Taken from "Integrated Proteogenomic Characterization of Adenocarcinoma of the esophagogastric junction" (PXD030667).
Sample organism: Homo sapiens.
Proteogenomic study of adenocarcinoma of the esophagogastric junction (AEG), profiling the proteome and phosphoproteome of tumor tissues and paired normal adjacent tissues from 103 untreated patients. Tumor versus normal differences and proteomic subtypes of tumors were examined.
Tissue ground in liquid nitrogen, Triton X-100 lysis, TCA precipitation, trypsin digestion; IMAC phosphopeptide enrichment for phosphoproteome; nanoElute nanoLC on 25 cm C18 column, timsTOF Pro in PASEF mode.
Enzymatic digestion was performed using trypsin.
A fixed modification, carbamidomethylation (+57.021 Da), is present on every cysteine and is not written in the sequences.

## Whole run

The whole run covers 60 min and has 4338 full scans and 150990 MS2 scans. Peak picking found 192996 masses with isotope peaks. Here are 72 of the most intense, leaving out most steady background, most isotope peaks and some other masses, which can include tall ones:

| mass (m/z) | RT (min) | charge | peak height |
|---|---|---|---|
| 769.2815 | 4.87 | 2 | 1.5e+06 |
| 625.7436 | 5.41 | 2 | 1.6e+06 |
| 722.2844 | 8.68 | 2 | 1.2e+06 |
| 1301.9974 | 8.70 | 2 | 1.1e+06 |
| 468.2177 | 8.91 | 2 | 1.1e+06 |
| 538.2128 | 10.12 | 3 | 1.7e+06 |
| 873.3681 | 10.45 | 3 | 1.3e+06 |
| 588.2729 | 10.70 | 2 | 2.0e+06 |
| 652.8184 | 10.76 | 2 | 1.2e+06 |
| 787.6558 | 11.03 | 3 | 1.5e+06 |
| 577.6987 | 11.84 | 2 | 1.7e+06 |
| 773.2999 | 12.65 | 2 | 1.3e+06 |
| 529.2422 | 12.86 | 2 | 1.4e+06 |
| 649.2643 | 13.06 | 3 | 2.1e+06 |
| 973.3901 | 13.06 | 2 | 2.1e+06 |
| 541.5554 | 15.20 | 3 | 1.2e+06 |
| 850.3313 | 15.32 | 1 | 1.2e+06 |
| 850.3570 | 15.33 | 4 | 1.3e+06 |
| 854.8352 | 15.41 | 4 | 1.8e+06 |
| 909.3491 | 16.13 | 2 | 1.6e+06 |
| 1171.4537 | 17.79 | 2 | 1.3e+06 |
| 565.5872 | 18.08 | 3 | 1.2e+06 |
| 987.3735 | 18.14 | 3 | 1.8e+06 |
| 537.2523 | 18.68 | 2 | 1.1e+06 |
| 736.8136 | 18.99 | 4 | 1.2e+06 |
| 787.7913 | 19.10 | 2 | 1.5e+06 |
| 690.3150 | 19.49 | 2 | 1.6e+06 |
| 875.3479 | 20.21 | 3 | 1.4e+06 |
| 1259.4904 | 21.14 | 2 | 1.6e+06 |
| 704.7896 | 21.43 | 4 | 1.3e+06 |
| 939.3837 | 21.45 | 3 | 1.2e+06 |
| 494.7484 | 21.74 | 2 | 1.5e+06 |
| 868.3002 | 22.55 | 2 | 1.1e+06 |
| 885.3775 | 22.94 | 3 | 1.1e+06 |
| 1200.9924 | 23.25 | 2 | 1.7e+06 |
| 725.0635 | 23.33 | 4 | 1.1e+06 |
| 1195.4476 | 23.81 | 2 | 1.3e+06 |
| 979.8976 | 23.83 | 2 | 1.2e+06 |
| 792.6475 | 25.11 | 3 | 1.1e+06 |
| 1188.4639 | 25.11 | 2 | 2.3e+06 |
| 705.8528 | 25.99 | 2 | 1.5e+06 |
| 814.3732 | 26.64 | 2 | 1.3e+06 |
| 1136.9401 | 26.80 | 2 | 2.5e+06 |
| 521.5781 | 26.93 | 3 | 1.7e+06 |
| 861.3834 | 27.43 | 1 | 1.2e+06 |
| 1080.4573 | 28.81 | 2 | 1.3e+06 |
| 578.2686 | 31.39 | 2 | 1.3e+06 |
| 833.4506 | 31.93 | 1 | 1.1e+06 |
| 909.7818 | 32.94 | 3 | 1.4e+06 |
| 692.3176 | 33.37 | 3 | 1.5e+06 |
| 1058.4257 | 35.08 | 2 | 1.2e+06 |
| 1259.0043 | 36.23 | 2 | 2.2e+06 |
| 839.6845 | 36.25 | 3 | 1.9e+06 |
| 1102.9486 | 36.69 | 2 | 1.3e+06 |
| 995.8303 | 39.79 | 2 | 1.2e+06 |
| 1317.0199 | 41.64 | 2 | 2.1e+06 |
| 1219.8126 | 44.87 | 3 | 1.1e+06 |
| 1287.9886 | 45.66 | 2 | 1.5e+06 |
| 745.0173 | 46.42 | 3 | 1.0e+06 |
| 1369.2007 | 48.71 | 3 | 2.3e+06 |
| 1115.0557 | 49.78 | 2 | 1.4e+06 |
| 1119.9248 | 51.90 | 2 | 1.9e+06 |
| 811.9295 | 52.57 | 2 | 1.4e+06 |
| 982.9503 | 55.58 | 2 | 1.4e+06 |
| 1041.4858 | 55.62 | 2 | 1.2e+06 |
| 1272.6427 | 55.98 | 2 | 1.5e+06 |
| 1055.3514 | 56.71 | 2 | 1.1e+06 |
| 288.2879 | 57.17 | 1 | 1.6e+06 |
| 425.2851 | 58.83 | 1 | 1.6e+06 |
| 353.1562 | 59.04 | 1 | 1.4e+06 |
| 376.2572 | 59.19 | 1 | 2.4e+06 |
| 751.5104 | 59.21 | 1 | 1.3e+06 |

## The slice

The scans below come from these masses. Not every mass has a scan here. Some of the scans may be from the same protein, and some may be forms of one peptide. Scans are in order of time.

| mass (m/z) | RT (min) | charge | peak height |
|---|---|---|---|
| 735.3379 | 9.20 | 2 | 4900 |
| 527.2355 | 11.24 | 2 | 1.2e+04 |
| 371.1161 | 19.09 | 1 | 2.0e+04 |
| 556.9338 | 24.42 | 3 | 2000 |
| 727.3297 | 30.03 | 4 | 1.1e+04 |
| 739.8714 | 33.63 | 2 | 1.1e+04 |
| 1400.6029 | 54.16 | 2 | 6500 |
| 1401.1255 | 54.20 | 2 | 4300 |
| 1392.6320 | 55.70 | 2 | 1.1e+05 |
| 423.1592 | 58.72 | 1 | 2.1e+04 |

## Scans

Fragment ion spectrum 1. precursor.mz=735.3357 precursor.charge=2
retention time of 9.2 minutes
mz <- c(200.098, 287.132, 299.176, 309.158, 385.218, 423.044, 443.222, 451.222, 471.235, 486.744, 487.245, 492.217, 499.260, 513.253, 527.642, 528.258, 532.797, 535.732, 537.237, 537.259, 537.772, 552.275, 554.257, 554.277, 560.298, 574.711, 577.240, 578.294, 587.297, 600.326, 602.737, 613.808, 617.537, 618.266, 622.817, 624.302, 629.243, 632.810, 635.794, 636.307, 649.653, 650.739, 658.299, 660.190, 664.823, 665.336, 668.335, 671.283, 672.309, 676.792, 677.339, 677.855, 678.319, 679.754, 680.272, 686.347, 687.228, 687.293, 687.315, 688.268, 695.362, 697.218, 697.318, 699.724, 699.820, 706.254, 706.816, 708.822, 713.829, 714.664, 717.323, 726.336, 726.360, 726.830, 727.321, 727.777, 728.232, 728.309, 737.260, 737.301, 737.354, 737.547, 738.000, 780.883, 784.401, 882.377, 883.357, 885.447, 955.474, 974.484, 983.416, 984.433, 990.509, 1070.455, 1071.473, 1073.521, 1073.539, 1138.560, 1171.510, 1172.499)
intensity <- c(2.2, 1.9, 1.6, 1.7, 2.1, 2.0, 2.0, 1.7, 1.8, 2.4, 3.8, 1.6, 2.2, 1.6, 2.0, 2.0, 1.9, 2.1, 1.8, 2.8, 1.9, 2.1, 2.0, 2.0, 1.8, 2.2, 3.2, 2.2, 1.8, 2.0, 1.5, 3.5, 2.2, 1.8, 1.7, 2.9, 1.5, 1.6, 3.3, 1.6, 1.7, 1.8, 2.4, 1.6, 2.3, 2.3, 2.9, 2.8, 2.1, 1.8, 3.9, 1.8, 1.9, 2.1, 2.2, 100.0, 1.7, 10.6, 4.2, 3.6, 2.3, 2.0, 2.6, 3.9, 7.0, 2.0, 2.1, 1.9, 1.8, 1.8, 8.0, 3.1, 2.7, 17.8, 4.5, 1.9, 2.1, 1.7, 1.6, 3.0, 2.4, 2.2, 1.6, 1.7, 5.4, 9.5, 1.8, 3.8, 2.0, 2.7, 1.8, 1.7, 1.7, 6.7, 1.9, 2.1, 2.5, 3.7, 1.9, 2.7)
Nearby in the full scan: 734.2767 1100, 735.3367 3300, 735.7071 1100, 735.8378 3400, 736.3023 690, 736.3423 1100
Rank 1: AGAVTSTPNRNS[Phospho]SK
Estimated probability: 50%
Other candidates: AGAVTSTPNRNSS[Phospho]K (confidence 45%)
Same sequence; the site is what is uncertain.
Source protein: Protein phosphatase 1H (PPM1H, Q9ULR3)
Explained peaks for the first candidate:
- 686.35: parent-H3PO4(2+)
- 726.83: parent-NH3(2+)
- 882.38: y(7)
- 699.82: y(13)(2+)
- 1070.46: y(9)
- 784.40: y(7)-H3PO4
- 487.25: b(6)
- 885.45: y(8)-H3PO4
- 1138.56: b(12)-H3PO4
- 635.79: y(11)(2+)
- 726.34: parent-H2O(2+)
- 671.28: y(5)
- 1073.54: y(10)-H3PO4
- 486.74: y(9)-H3PO4(2+)
- 535.73: y(9)(2+)
- 443.22: y(8)-H3PO4(2+)
- 1171.51: y(10)
- 983.42: y(8)
- 492.22: y(8)(2+)
- 299.18: b(4)

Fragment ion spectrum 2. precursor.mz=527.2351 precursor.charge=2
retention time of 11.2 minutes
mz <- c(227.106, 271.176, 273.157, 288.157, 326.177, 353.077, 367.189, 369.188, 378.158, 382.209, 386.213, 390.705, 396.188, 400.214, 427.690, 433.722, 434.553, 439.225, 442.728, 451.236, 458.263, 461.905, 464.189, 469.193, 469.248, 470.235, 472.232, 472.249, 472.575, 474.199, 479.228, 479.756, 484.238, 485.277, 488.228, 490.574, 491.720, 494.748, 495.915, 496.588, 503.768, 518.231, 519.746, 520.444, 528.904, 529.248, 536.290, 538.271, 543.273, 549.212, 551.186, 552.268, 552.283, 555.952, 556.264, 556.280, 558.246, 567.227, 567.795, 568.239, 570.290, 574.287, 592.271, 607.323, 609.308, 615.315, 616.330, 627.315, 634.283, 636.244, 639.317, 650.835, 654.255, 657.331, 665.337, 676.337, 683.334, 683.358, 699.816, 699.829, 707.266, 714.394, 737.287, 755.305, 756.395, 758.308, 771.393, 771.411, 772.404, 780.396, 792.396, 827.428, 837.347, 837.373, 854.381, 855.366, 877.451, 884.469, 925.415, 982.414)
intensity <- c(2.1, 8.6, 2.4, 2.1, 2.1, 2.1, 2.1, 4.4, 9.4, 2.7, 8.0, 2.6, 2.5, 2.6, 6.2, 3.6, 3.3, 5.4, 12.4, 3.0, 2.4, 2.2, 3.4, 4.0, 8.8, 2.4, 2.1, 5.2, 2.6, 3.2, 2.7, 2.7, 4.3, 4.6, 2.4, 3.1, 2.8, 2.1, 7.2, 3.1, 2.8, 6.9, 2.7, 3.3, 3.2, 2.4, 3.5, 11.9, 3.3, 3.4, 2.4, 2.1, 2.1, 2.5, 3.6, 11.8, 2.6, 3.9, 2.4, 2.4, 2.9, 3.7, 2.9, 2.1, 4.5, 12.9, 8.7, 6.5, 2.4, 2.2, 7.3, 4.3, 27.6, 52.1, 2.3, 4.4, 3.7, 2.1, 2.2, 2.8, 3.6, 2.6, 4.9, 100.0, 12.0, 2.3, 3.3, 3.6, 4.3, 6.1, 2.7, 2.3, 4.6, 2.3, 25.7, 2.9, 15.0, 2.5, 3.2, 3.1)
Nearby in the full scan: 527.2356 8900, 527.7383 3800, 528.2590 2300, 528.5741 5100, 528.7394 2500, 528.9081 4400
Rank 1: AGAVTST[Phospho]PNR
Estimated probability: 98%
Source protein: Protein phosphatase 1H (PPM1H, Q9ULR3)
Explained peaks:
- 755.31: y(6)
- 657.33: y(6)-H3PO4
- 654.26: y(5)
- 854.38: y(7)
- 442.73: y(9)-H3PO4(2+)
- 756.40: y(7)-H3PO4
- 556.28: y(5)-H3PO4
- 378.16: y(6)(2+)
- 469.25: b(6)-H2O
- 386.21: y(3)
- 518.23: parent-H2O(2+)
- 427.69: y(7)(2+)
- 737.29: y(6)-H2O
- 837.35: y(7)-NH3
- 369.19: y(3)-NH3
- 567.23: y(4)
- 549.21: y(4)-H2O
- 925.42: y(8)
- 570.29: b(7)-H3PO4
- 491.72: y(9)(2+)
- 382.21: b(5)-H2O
- 400.21: b(5)
- 884.47: y(9)-H3PO4
- 827.43: y(8)-H3PO4
- 636.24: y(5)-H2O
- 288.16: int. VTS

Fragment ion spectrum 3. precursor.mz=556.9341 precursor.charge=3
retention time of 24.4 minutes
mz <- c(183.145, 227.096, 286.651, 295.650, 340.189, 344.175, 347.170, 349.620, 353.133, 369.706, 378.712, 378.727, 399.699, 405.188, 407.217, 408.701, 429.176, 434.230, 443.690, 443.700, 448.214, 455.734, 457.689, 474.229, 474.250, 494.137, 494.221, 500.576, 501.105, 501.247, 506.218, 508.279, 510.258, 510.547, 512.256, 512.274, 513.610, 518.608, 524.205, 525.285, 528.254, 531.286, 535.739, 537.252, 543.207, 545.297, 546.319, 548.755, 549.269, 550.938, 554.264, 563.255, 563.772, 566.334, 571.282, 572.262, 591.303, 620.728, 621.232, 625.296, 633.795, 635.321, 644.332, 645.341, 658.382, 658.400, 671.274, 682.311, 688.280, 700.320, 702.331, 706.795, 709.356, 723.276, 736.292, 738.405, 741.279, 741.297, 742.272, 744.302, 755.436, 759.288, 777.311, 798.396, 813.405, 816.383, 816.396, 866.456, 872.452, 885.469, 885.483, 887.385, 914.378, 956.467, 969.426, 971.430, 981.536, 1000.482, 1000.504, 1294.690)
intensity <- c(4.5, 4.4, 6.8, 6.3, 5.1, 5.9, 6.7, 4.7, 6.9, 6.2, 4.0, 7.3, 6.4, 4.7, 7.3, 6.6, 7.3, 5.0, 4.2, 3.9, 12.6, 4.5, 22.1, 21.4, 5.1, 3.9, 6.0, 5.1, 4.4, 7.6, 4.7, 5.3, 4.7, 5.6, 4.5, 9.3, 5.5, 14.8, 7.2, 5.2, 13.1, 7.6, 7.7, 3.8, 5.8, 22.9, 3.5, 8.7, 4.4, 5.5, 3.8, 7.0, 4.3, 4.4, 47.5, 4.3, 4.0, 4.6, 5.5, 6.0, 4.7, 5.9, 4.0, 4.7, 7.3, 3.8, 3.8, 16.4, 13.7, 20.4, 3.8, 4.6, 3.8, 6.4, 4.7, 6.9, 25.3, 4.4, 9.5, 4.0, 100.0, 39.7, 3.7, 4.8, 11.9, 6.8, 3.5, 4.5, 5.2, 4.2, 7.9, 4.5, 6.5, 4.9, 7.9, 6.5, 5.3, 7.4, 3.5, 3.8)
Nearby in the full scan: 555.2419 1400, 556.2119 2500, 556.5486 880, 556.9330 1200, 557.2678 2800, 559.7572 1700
Rank 1: HKPGST[Phospho]PEPIAAEVR
Estimated probability: 55%
Other candidates: HKPGS[Phospho]TPEPIAAEVR (confidence 40%)
Same sequence; the site is what is uncertain.
Source protein: Kinetochore-associated protein 1 (KNTC1, P50748)
Explained peaks for the first candidate:
- 755.44: y(7)
- 545.30: y(5)
- 457.69: b(8)(2+)
- 688.28: b(6)
- 658.38: y(6)
- 738.41: y(7)-NH3
- 408.70: b(8)-H3PO4(2+)
- 914.38: b(8)
- 295.65: b(6)-H3PO4(2+)
- 369.71: y(7)-NH3(2+)
- 625.30: y(11)(2+)
- 550.94: parent-H2O(3+)
- 508.28: int. PEPIA
- 981.54: y(9)
- 340.19: int. EPI
- 434.23: y(8)-NH3(2+)
- 506.22: b(9)(2+)
- 633.80: b(12)(2+)
- 702.33: y(13)(2+)
- 816.40: b(8)-H3PO4

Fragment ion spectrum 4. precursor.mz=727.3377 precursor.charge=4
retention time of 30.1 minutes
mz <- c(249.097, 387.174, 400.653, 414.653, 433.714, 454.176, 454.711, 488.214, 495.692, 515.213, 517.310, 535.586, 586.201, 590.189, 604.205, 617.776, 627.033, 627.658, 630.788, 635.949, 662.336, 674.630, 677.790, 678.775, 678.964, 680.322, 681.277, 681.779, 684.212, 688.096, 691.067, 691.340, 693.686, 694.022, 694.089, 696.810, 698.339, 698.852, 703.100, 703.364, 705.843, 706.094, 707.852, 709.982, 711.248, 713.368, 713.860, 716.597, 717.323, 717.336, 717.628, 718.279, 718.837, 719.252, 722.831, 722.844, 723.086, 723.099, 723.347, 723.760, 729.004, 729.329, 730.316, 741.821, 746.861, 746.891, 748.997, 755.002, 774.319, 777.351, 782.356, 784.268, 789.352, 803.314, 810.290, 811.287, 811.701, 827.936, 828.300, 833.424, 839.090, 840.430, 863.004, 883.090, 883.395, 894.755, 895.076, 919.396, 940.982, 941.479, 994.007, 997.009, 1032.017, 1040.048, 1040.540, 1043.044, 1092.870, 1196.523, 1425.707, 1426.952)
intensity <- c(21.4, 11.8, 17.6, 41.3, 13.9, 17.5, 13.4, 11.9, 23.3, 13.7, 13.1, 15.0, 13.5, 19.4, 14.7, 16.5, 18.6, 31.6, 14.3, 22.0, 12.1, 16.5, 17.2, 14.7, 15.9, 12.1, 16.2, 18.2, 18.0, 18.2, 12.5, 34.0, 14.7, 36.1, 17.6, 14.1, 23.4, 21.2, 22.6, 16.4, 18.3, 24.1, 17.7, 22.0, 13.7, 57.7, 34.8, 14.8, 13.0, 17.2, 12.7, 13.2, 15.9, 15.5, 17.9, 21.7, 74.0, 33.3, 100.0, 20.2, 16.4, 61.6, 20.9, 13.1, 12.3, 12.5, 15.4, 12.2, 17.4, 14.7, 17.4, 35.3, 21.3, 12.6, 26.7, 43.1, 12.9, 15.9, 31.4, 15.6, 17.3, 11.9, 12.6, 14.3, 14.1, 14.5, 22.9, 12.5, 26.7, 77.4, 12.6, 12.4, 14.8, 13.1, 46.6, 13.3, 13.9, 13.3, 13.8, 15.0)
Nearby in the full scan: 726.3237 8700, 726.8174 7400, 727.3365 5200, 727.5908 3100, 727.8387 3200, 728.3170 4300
Rank 1: S[Phospho]HSPTHTPTPETKPPTEDELQQQIK
Estimated probability: 45%
Other candidates: SHS[Phospho]PTHTPTPETKPPTEDELQQQIK (confidence 40%)
Same sequence; the site is what is uncertain.
Source protein: Regulator of G-protein signaling 7 (RGS7, P49802)
Explained peaks for the first candidate:
- 723.35: parent-H2O(4+) 13C2
- 723.09: parent-NH3(4+)
- 713.37: y(12)(2+)
- 414.65: b(7)(2+)
- 694.02: y(18)(3+) 13C
- 723.10: parent-H2O(4+) 13C
- 627.66: y(16)(3+)
- 828.30: b(7)
- 810.29: b(7)-H2O
- 940.98: y(16)(2+)
- 635.95: b(17)(3+)
- 722.84: parent-H2O(4+)
- 730.32: b(7)-H3PO4
- 590.19: b(5)
- 454.18: b(8)-H2O(2+)
- 839.09: y(22)(3+)
- 827.94: y(14)(2+)
- 693.69: y(18)(3+)
- 1425.71: y(12)
- 755.00: b(20)(3+)

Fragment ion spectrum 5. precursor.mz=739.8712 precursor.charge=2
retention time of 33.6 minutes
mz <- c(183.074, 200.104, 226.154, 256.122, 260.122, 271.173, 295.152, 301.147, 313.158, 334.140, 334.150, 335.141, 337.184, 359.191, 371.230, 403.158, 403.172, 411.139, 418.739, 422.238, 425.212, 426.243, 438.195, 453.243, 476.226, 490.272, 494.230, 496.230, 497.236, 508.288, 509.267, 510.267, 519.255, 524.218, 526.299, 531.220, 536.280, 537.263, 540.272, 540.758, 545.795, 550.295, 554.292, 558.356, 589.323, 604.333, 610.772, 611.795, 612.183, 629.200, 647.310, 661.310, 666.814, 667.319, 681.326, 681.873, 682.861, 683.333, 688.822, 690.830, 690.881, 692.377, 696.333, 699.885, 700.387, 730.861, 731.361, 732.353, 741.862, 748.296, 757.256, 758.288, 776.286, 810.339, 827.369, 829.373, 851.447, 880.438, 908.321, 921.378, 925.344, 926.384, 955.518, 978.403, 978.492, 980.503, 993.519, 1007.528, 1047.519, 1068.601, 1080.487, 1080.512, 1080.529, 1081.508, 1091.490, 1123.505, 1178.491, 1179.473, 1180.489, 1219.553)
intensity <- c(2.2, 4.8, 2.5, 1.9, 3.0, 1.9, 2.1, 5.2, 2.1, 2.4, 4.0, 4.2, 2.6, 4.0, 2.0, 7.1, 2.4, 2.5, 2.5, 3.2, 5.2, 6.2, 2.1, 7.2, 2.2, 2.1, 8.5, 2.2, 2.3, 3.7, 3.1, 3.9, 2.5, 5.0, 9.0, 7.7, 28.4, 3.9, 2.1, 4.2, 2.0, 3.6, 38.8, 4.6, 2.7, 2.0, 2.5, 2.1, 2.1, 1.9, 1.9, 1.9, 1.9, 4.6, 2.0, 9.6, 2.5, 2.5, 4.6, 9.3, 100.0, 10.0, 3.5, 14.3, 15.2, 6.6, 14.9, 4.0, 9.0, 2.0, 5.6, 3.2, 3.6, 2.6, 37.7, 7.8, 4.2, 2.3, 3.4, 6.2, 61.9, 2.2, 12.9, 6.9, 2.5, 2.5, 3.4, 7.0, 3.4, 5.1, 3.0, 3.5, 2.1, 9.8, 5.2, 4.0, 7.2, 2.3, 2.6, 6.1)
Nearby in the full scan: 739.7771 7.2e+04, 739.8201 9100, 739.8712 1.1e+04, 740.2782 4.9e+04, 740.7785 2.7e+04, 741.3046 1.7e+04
Rank 1: RSS[Phospho]LPNGEGLQLK
Estimated probability: 70%
Other candidates: RS[Phospho]SLPNGEGLQLK (confidence 30%)
Same sequence; the site is what is uncertain.
Source protein: Protein phosphatase 1H (PPM1H, Q9ULR3)
Explained peaks for the first candidate:
- 690.88: parent-H3PO4(2+)
- 731.36: parent-NH3(2+)
- 955.52: y(9)
- 526.30: y(10)-NH3(2+)
- 978.40: b(9)
- 730.86: parent-H2O(2+)
- 921.38: b(8)
- 426.24: b(4)-H3PO4
- 1219.55: b(11)
- 1091.49: b(10)
- 1068.60: y(10)
- 524.22: b(4)
- 558.36: y(5)
- 993.52: b(10)-H3PO4
- 411.14: b(3)
- 880.44: b(9)-H3PO4
- 496.23: a(4)
- 313.16: b(3)-H3PO4
- 371.23: y(3)-NH3
- 666.81: b(12)(2+)

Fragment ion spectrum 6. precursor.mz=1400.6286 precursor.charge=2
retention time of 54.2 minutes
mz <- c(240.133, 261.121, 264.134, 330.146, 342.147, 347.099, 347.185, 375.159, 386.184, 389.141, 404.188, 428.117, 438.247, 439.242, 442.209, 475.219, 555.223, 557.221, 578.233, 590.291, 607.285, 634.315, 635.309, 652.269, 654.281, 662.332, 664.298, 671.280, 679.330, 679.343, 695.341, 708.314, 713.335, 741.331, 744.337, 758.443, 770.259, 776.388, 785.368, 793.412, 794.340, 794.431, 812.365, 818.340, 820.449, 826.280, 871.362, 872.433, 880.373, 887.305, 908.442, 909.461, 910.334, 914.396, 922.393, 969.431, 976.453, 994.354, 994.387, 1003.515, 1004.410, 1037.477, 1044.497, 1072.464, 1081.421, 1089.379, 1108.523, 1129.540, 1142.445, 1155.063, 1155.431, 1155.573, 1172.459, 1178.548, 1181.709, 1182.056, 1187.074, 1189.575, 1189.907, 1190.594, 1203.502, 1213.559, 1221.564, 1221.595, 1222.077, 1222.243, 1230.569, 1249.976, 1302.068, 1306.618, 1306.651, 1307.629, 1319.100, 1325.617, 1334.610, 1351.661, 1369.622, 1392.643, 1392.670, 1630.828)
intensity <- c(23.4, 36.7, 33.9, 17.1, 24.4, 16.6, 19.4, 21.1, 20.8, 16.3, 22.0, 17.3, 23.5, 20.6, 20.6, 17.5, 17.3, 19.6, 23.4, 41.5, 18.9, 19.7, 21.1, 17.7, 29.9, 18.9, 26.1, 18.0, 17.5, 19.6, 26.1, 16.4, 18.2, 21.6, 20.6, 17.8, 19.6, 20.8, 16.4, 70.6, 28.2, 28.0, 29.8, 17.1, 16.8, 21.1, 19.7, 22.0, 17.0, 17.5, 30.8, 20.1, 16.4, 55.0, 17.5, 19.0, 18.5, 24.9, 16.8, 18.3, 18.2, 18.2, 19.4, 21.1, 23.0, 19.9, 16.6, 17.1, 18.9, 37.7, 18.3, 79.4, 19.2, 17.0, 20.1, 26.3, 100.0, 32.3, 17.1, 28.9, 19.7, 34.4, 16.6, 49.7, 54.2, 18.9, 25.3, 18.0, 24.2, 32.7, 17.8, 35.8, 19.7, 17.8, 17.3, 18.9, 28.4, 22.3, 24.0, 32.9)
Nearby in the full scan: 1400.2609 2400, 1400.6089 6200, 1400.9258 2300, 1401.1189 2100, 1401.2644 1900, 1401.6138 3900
Rank 1: YPS[Phospho]PPM[Oxidation]GSVSAPNLPTAEDNLEYVR
Estimated probability: 90%
Source protein: Crk-like protein (CRKL, P46109)
Explained peaks:
- 1187.07: y(22)(2+)
- 1155.57: y(22)-CH4SO(2+) 13C
- 793.41: y(6)
- 914.40: b(9)-H3PO4
- 1221.60: y(23)-H3PO4(2+)
- 1155.06: y(22)-CH4SO(2+)
- 261.12: b(2)
- 1307.63: y(11) 13C
- 1630.83: y(14)
- 1306.62: y(11)
- 908.44: y(7)
- 342.15: int. PPM[Oxidation]
- 1081.42: b(10)-H2O
- 826.28: b(7)
- 1072.46: b(11)-H3PO4
- 776.39: y(6)-NH3
- 1203.50: b(12)-CH4SO
- 1319.10: y(24)(2+)
- 1351.66: parent-H3PO4(2+)
- 1037.48: y(8)
- 671.28: b(6)-H3PO4
- 428.12: b(3)
- 330.15: b(3)-H3PO4
- 1129.54: y(21)-H2O(2+)
- 1178.55: y(22)-NH3(2+)
- 994.39: b(9)-H2O
- 1108.52: y(9)

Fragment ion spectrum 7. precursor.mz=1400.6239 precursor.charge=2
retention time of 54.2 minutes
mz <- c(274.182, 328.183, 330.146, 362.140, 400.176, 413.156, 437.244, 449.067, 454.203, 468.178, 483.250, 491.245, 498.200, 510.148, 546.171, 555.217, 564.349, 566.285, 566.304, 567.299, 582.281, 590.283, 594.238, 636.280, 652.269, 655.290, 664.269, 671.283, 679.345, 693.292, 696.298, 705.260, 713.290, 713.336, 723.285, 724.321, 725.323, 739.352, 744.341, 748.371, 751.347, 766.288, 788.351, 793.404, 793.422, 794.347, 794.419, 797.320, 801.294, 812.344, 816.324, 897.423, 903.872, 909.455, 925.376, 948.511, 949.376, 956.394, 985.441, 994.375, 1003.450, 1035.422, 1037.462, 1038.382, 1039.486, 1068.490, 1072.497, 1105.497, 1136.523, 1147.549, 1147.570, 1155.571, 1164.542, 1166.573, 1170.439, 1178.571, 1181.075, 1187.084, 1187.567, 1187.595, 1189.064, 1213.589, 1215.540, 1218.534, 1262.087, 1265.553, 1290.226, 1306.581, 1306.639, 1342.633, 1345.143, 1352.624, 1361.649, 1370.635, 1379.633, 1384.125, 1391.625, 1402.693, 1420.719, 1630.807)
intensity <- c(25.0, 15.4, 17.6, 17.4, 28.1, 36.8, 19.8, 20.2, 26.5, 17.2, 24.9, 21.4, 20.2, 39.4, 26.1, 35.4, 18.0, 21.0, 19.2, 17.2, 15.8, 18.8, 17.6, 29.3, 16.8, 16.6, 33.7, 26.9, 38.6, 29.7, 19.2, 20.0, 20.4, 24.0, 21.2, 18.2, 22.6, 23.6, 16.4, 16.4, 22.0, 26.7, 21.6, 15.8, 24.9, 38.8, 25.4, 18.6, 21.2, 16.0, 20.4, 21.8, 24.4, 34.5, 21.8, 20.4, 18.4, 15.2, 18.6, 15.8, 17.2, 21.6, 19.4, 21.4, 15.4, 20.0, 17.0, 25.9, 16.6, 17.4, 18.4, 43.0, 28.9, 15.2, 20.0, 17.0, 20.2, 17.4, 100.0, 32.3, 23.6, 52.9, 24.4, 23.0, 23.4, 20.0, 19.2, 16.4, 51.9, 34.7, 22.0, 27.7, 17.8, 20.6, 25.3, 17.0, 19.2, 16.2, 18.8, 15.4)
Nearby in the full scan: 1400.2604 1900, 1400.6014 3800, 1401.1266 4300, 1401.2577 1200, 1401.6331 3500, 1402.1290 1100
The same precursor as scan 6 and at about the same time. The peaks in common include that scan's y(6), y(11), y(14) and y(22)(2+).
Rank 1: YPS[Phospho]PPM[Oxidation]GSVSAPNLPTAEDNLEYVR
Estimated probability: 75%
Other candidates: YPSPPM[Oxidation]GSVS[Phospho]APNLPTAEDNLEYVR (confidence 10%)
Same sequence; the site is what is uncertain.
Source protein: Crk-like protein (CRKL, P46109)
Explained peaks for the first candidate:
- 1306.64: y(11)
- 1187.60: y(22)(2+) 13C
- 671.28: b(6)-H3PO4
- 794.42: y(6) 13C
- 274.18: y(2)
- 793.42: y(6)
- 566.29: y(4)
- 705.26: b(6)-CH4SO
- 1170.44: b(11)
- 437.24: y(3)
- 1391.63: parent-H2O(2+)
- 330.15: b(3)-H3PO4
- 1187.08: y(22)(2+)
- 1072.50: b(11)-H3PO4
- 1178.57: y(22)-NH3(2+)
- 1402.69: y(12)-NH3
- 994.38: b(9)-H2O
- 1630.81: y(14)

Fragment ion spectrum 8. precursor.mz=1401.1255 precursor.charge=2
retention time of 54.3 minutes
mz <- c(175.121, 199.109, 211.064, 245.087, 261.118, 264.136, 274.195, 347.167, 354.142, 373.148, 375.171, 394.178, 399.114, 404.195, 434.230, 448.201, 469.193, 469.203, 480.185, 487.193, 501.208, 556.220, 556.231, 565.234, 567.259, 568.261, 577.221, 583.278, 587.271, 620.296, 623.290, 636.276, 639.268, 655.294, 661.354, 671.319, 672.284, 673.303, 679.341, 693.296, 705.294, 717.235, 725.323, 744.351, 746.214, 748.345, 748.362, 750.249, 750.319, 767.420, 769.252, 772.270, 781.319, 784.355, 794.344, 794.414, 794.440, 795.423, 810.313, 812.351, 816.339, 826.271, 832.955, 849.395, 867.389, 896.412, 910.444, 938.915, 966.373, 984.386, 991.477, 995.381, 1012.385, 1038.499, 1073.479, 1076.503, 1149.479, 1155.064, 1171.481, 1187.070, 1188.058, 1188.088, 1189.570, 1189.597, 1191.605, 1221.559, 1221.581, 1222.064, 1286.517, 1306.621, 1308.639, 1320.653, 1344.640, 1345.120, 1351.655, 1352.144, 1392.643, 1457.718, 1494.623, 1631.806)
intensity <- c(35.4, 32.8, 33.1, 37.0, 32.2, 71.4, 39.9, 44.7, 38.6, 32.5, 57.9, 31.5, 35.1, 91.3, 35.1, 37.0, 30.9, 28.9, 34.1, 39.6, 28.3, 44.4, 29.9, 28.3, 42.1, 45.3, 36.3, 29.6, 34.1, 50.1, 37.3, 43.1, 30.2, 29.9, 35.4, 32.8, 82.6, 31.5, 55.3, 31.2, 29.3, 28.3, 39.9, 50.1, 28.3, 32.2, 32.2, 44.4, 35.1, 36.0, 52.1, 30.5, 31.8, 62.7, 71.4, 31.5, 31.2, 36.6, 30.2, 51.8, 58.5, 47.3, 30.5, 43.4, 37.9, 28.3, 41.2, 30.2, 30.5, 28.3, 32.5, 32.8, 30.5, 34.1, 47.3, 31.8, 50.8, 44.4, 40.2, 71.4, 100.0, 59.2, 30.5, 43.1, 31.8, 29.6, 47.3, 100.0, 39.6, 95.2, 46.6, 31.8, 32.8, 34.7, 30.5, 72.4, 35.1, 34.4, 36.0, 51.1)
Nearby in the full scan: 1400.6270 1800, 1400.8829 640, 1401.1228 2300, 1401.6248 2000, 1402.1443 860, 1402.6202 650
Rank 1: no confident match

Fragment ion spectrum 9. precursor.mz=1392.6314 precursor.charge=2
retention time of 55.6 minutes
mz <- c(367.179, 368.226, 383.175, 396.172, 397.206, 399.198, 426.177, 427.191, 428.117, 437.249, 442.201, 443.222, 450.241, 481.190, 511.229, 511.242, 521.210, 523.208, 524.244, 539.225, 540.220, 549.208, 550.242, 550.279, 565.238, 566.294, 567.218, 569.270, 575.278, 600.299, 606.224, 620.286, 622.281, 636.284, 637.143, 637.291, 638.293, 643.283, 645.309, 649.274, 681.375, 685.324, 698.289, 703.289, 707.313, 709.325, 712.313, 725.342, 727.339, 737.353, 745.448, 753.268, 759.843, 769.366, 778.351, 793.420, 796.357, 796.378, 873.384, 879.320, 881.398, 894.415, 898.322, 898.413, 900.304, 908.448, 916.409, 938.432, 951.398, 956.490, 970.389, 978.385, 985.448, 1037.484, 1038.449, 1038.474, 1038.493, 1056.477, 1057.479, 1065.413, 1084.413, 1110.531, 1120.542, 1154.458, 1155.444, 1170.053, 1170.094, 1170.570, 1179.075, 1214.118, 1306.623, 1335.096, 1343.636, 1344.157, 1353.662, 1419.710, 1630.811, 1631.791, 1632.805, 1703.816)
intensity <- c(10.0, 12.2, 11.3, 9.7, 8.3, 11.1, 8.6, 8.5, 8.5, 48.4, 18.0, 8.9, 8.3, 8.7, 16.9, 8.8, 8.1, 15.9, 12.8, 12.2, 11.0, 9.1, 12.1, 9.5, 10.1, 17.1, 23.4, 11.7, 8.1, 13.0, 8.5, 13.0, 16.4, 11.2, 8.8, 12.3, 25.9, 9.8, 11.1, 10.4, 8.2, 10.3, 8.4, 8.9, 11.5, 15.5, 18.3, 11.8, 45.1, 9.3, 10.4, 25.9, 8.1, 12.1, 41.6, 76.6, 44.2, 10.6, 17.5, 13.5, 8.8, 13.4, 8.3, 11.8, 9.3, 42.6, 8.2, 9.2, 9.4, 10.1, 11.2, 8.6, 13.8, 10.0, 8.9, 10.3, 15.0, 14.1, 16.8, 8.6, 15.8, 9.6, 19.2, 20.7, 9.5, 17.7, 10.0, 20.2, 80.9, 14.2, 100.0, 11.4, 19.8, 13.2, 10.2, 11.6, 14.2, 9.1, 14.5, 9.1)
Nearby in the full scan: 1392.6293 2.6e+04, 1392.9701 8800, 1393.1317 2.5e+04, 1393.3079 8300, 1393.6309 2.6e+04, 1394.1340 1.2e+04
Compared with scan 6, this peptide measures about 15.99 Da lighter. Recurring here: that scan's b(3), y(6), y(7), y(8), y(11) and y(14). Moved by the same mass, divided by the ion's charge: scan 6's y(22)(2+) to 1179.08.
Rank 1: YPS[Phospho]PPMGSVSAPNLPTAEDNLEYVR
Estimated probability: 99%
Source protein: Crk-like protein (CRKL, P46109)
Explained peaks:
- 1306.62: y(11)
- 1179.08: y(22)(2+)
- 793.42: y(6)
- 437.25: y(3)
- 908.45: y(7)
- 753.27: b(6)
- 1154.46: b(11)
- 1170.57: y(22)-NH3(2+)
- 1343.64: parent-H3PO4(2+)
- 712.31: b(7)-H3PO4
- 566.29: y(4)
- 1057.48: b(11)-H3PO4 13C
- 1630.81: y(14)
- 1056.48: b(11)-H3PO4
- 985.45: b(10)-H3PO4
- 879.32: b(8)-H2O
- 524.24: b(5)-H3PO4
- 898.41: b(9)-H3PO4
- 1419.71: y(12)
- 383.18: int. PPMG
- 1037.48: y(8)
- 1065.41: b(10)-H2O
- 978.39: b(9)-H2O
- 427.19: b(4)-H3PO4
- 428.12: b(3)

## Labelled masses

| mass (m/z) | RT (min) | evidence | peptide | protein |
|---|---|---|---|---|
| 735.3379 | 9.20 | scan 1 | AGAVTSTPNRNS[Phospho]SK (site uncertain) | PPM1H |
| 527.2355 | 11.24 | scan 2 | AGAVTST[Phospho]PNR | PPM1H |
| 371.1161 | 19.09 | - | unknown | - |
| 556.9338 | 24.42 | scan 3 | HKPGST[Phospho]PEPIAAEVR (site uncertain) | KNTC1 |
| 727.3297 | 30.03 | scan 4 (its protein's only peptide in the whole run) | S[Phospho]HSPTHTPTPETKPPTEDELQQQIK (site uncertain) | RGS7 (rests on one peptide) |
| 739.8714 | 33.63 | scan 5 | RSS[Phospho]LPNGEGLQLK (site uncertain) | PPM1H |
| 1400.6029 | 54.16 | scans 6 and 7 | YPS[Phospho]PPM[Oxidation]GSVSAPNLPTAEDNLEYVR | CRKL |
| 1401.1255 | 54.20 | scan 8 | unknown | - |
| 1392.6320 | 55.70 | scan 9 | YPS[Phospho]PPMGSVSAPNLPTAEDNLEYVR | CRKL |
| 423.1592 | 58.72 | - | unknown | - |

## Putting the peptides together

- Scans 1, 2 and 5: 3 peptides of Protein phosphatase 1H (PPM1H, Q9ULR3). These scans cover residues 107-120 and 122-134 of its 514 residues.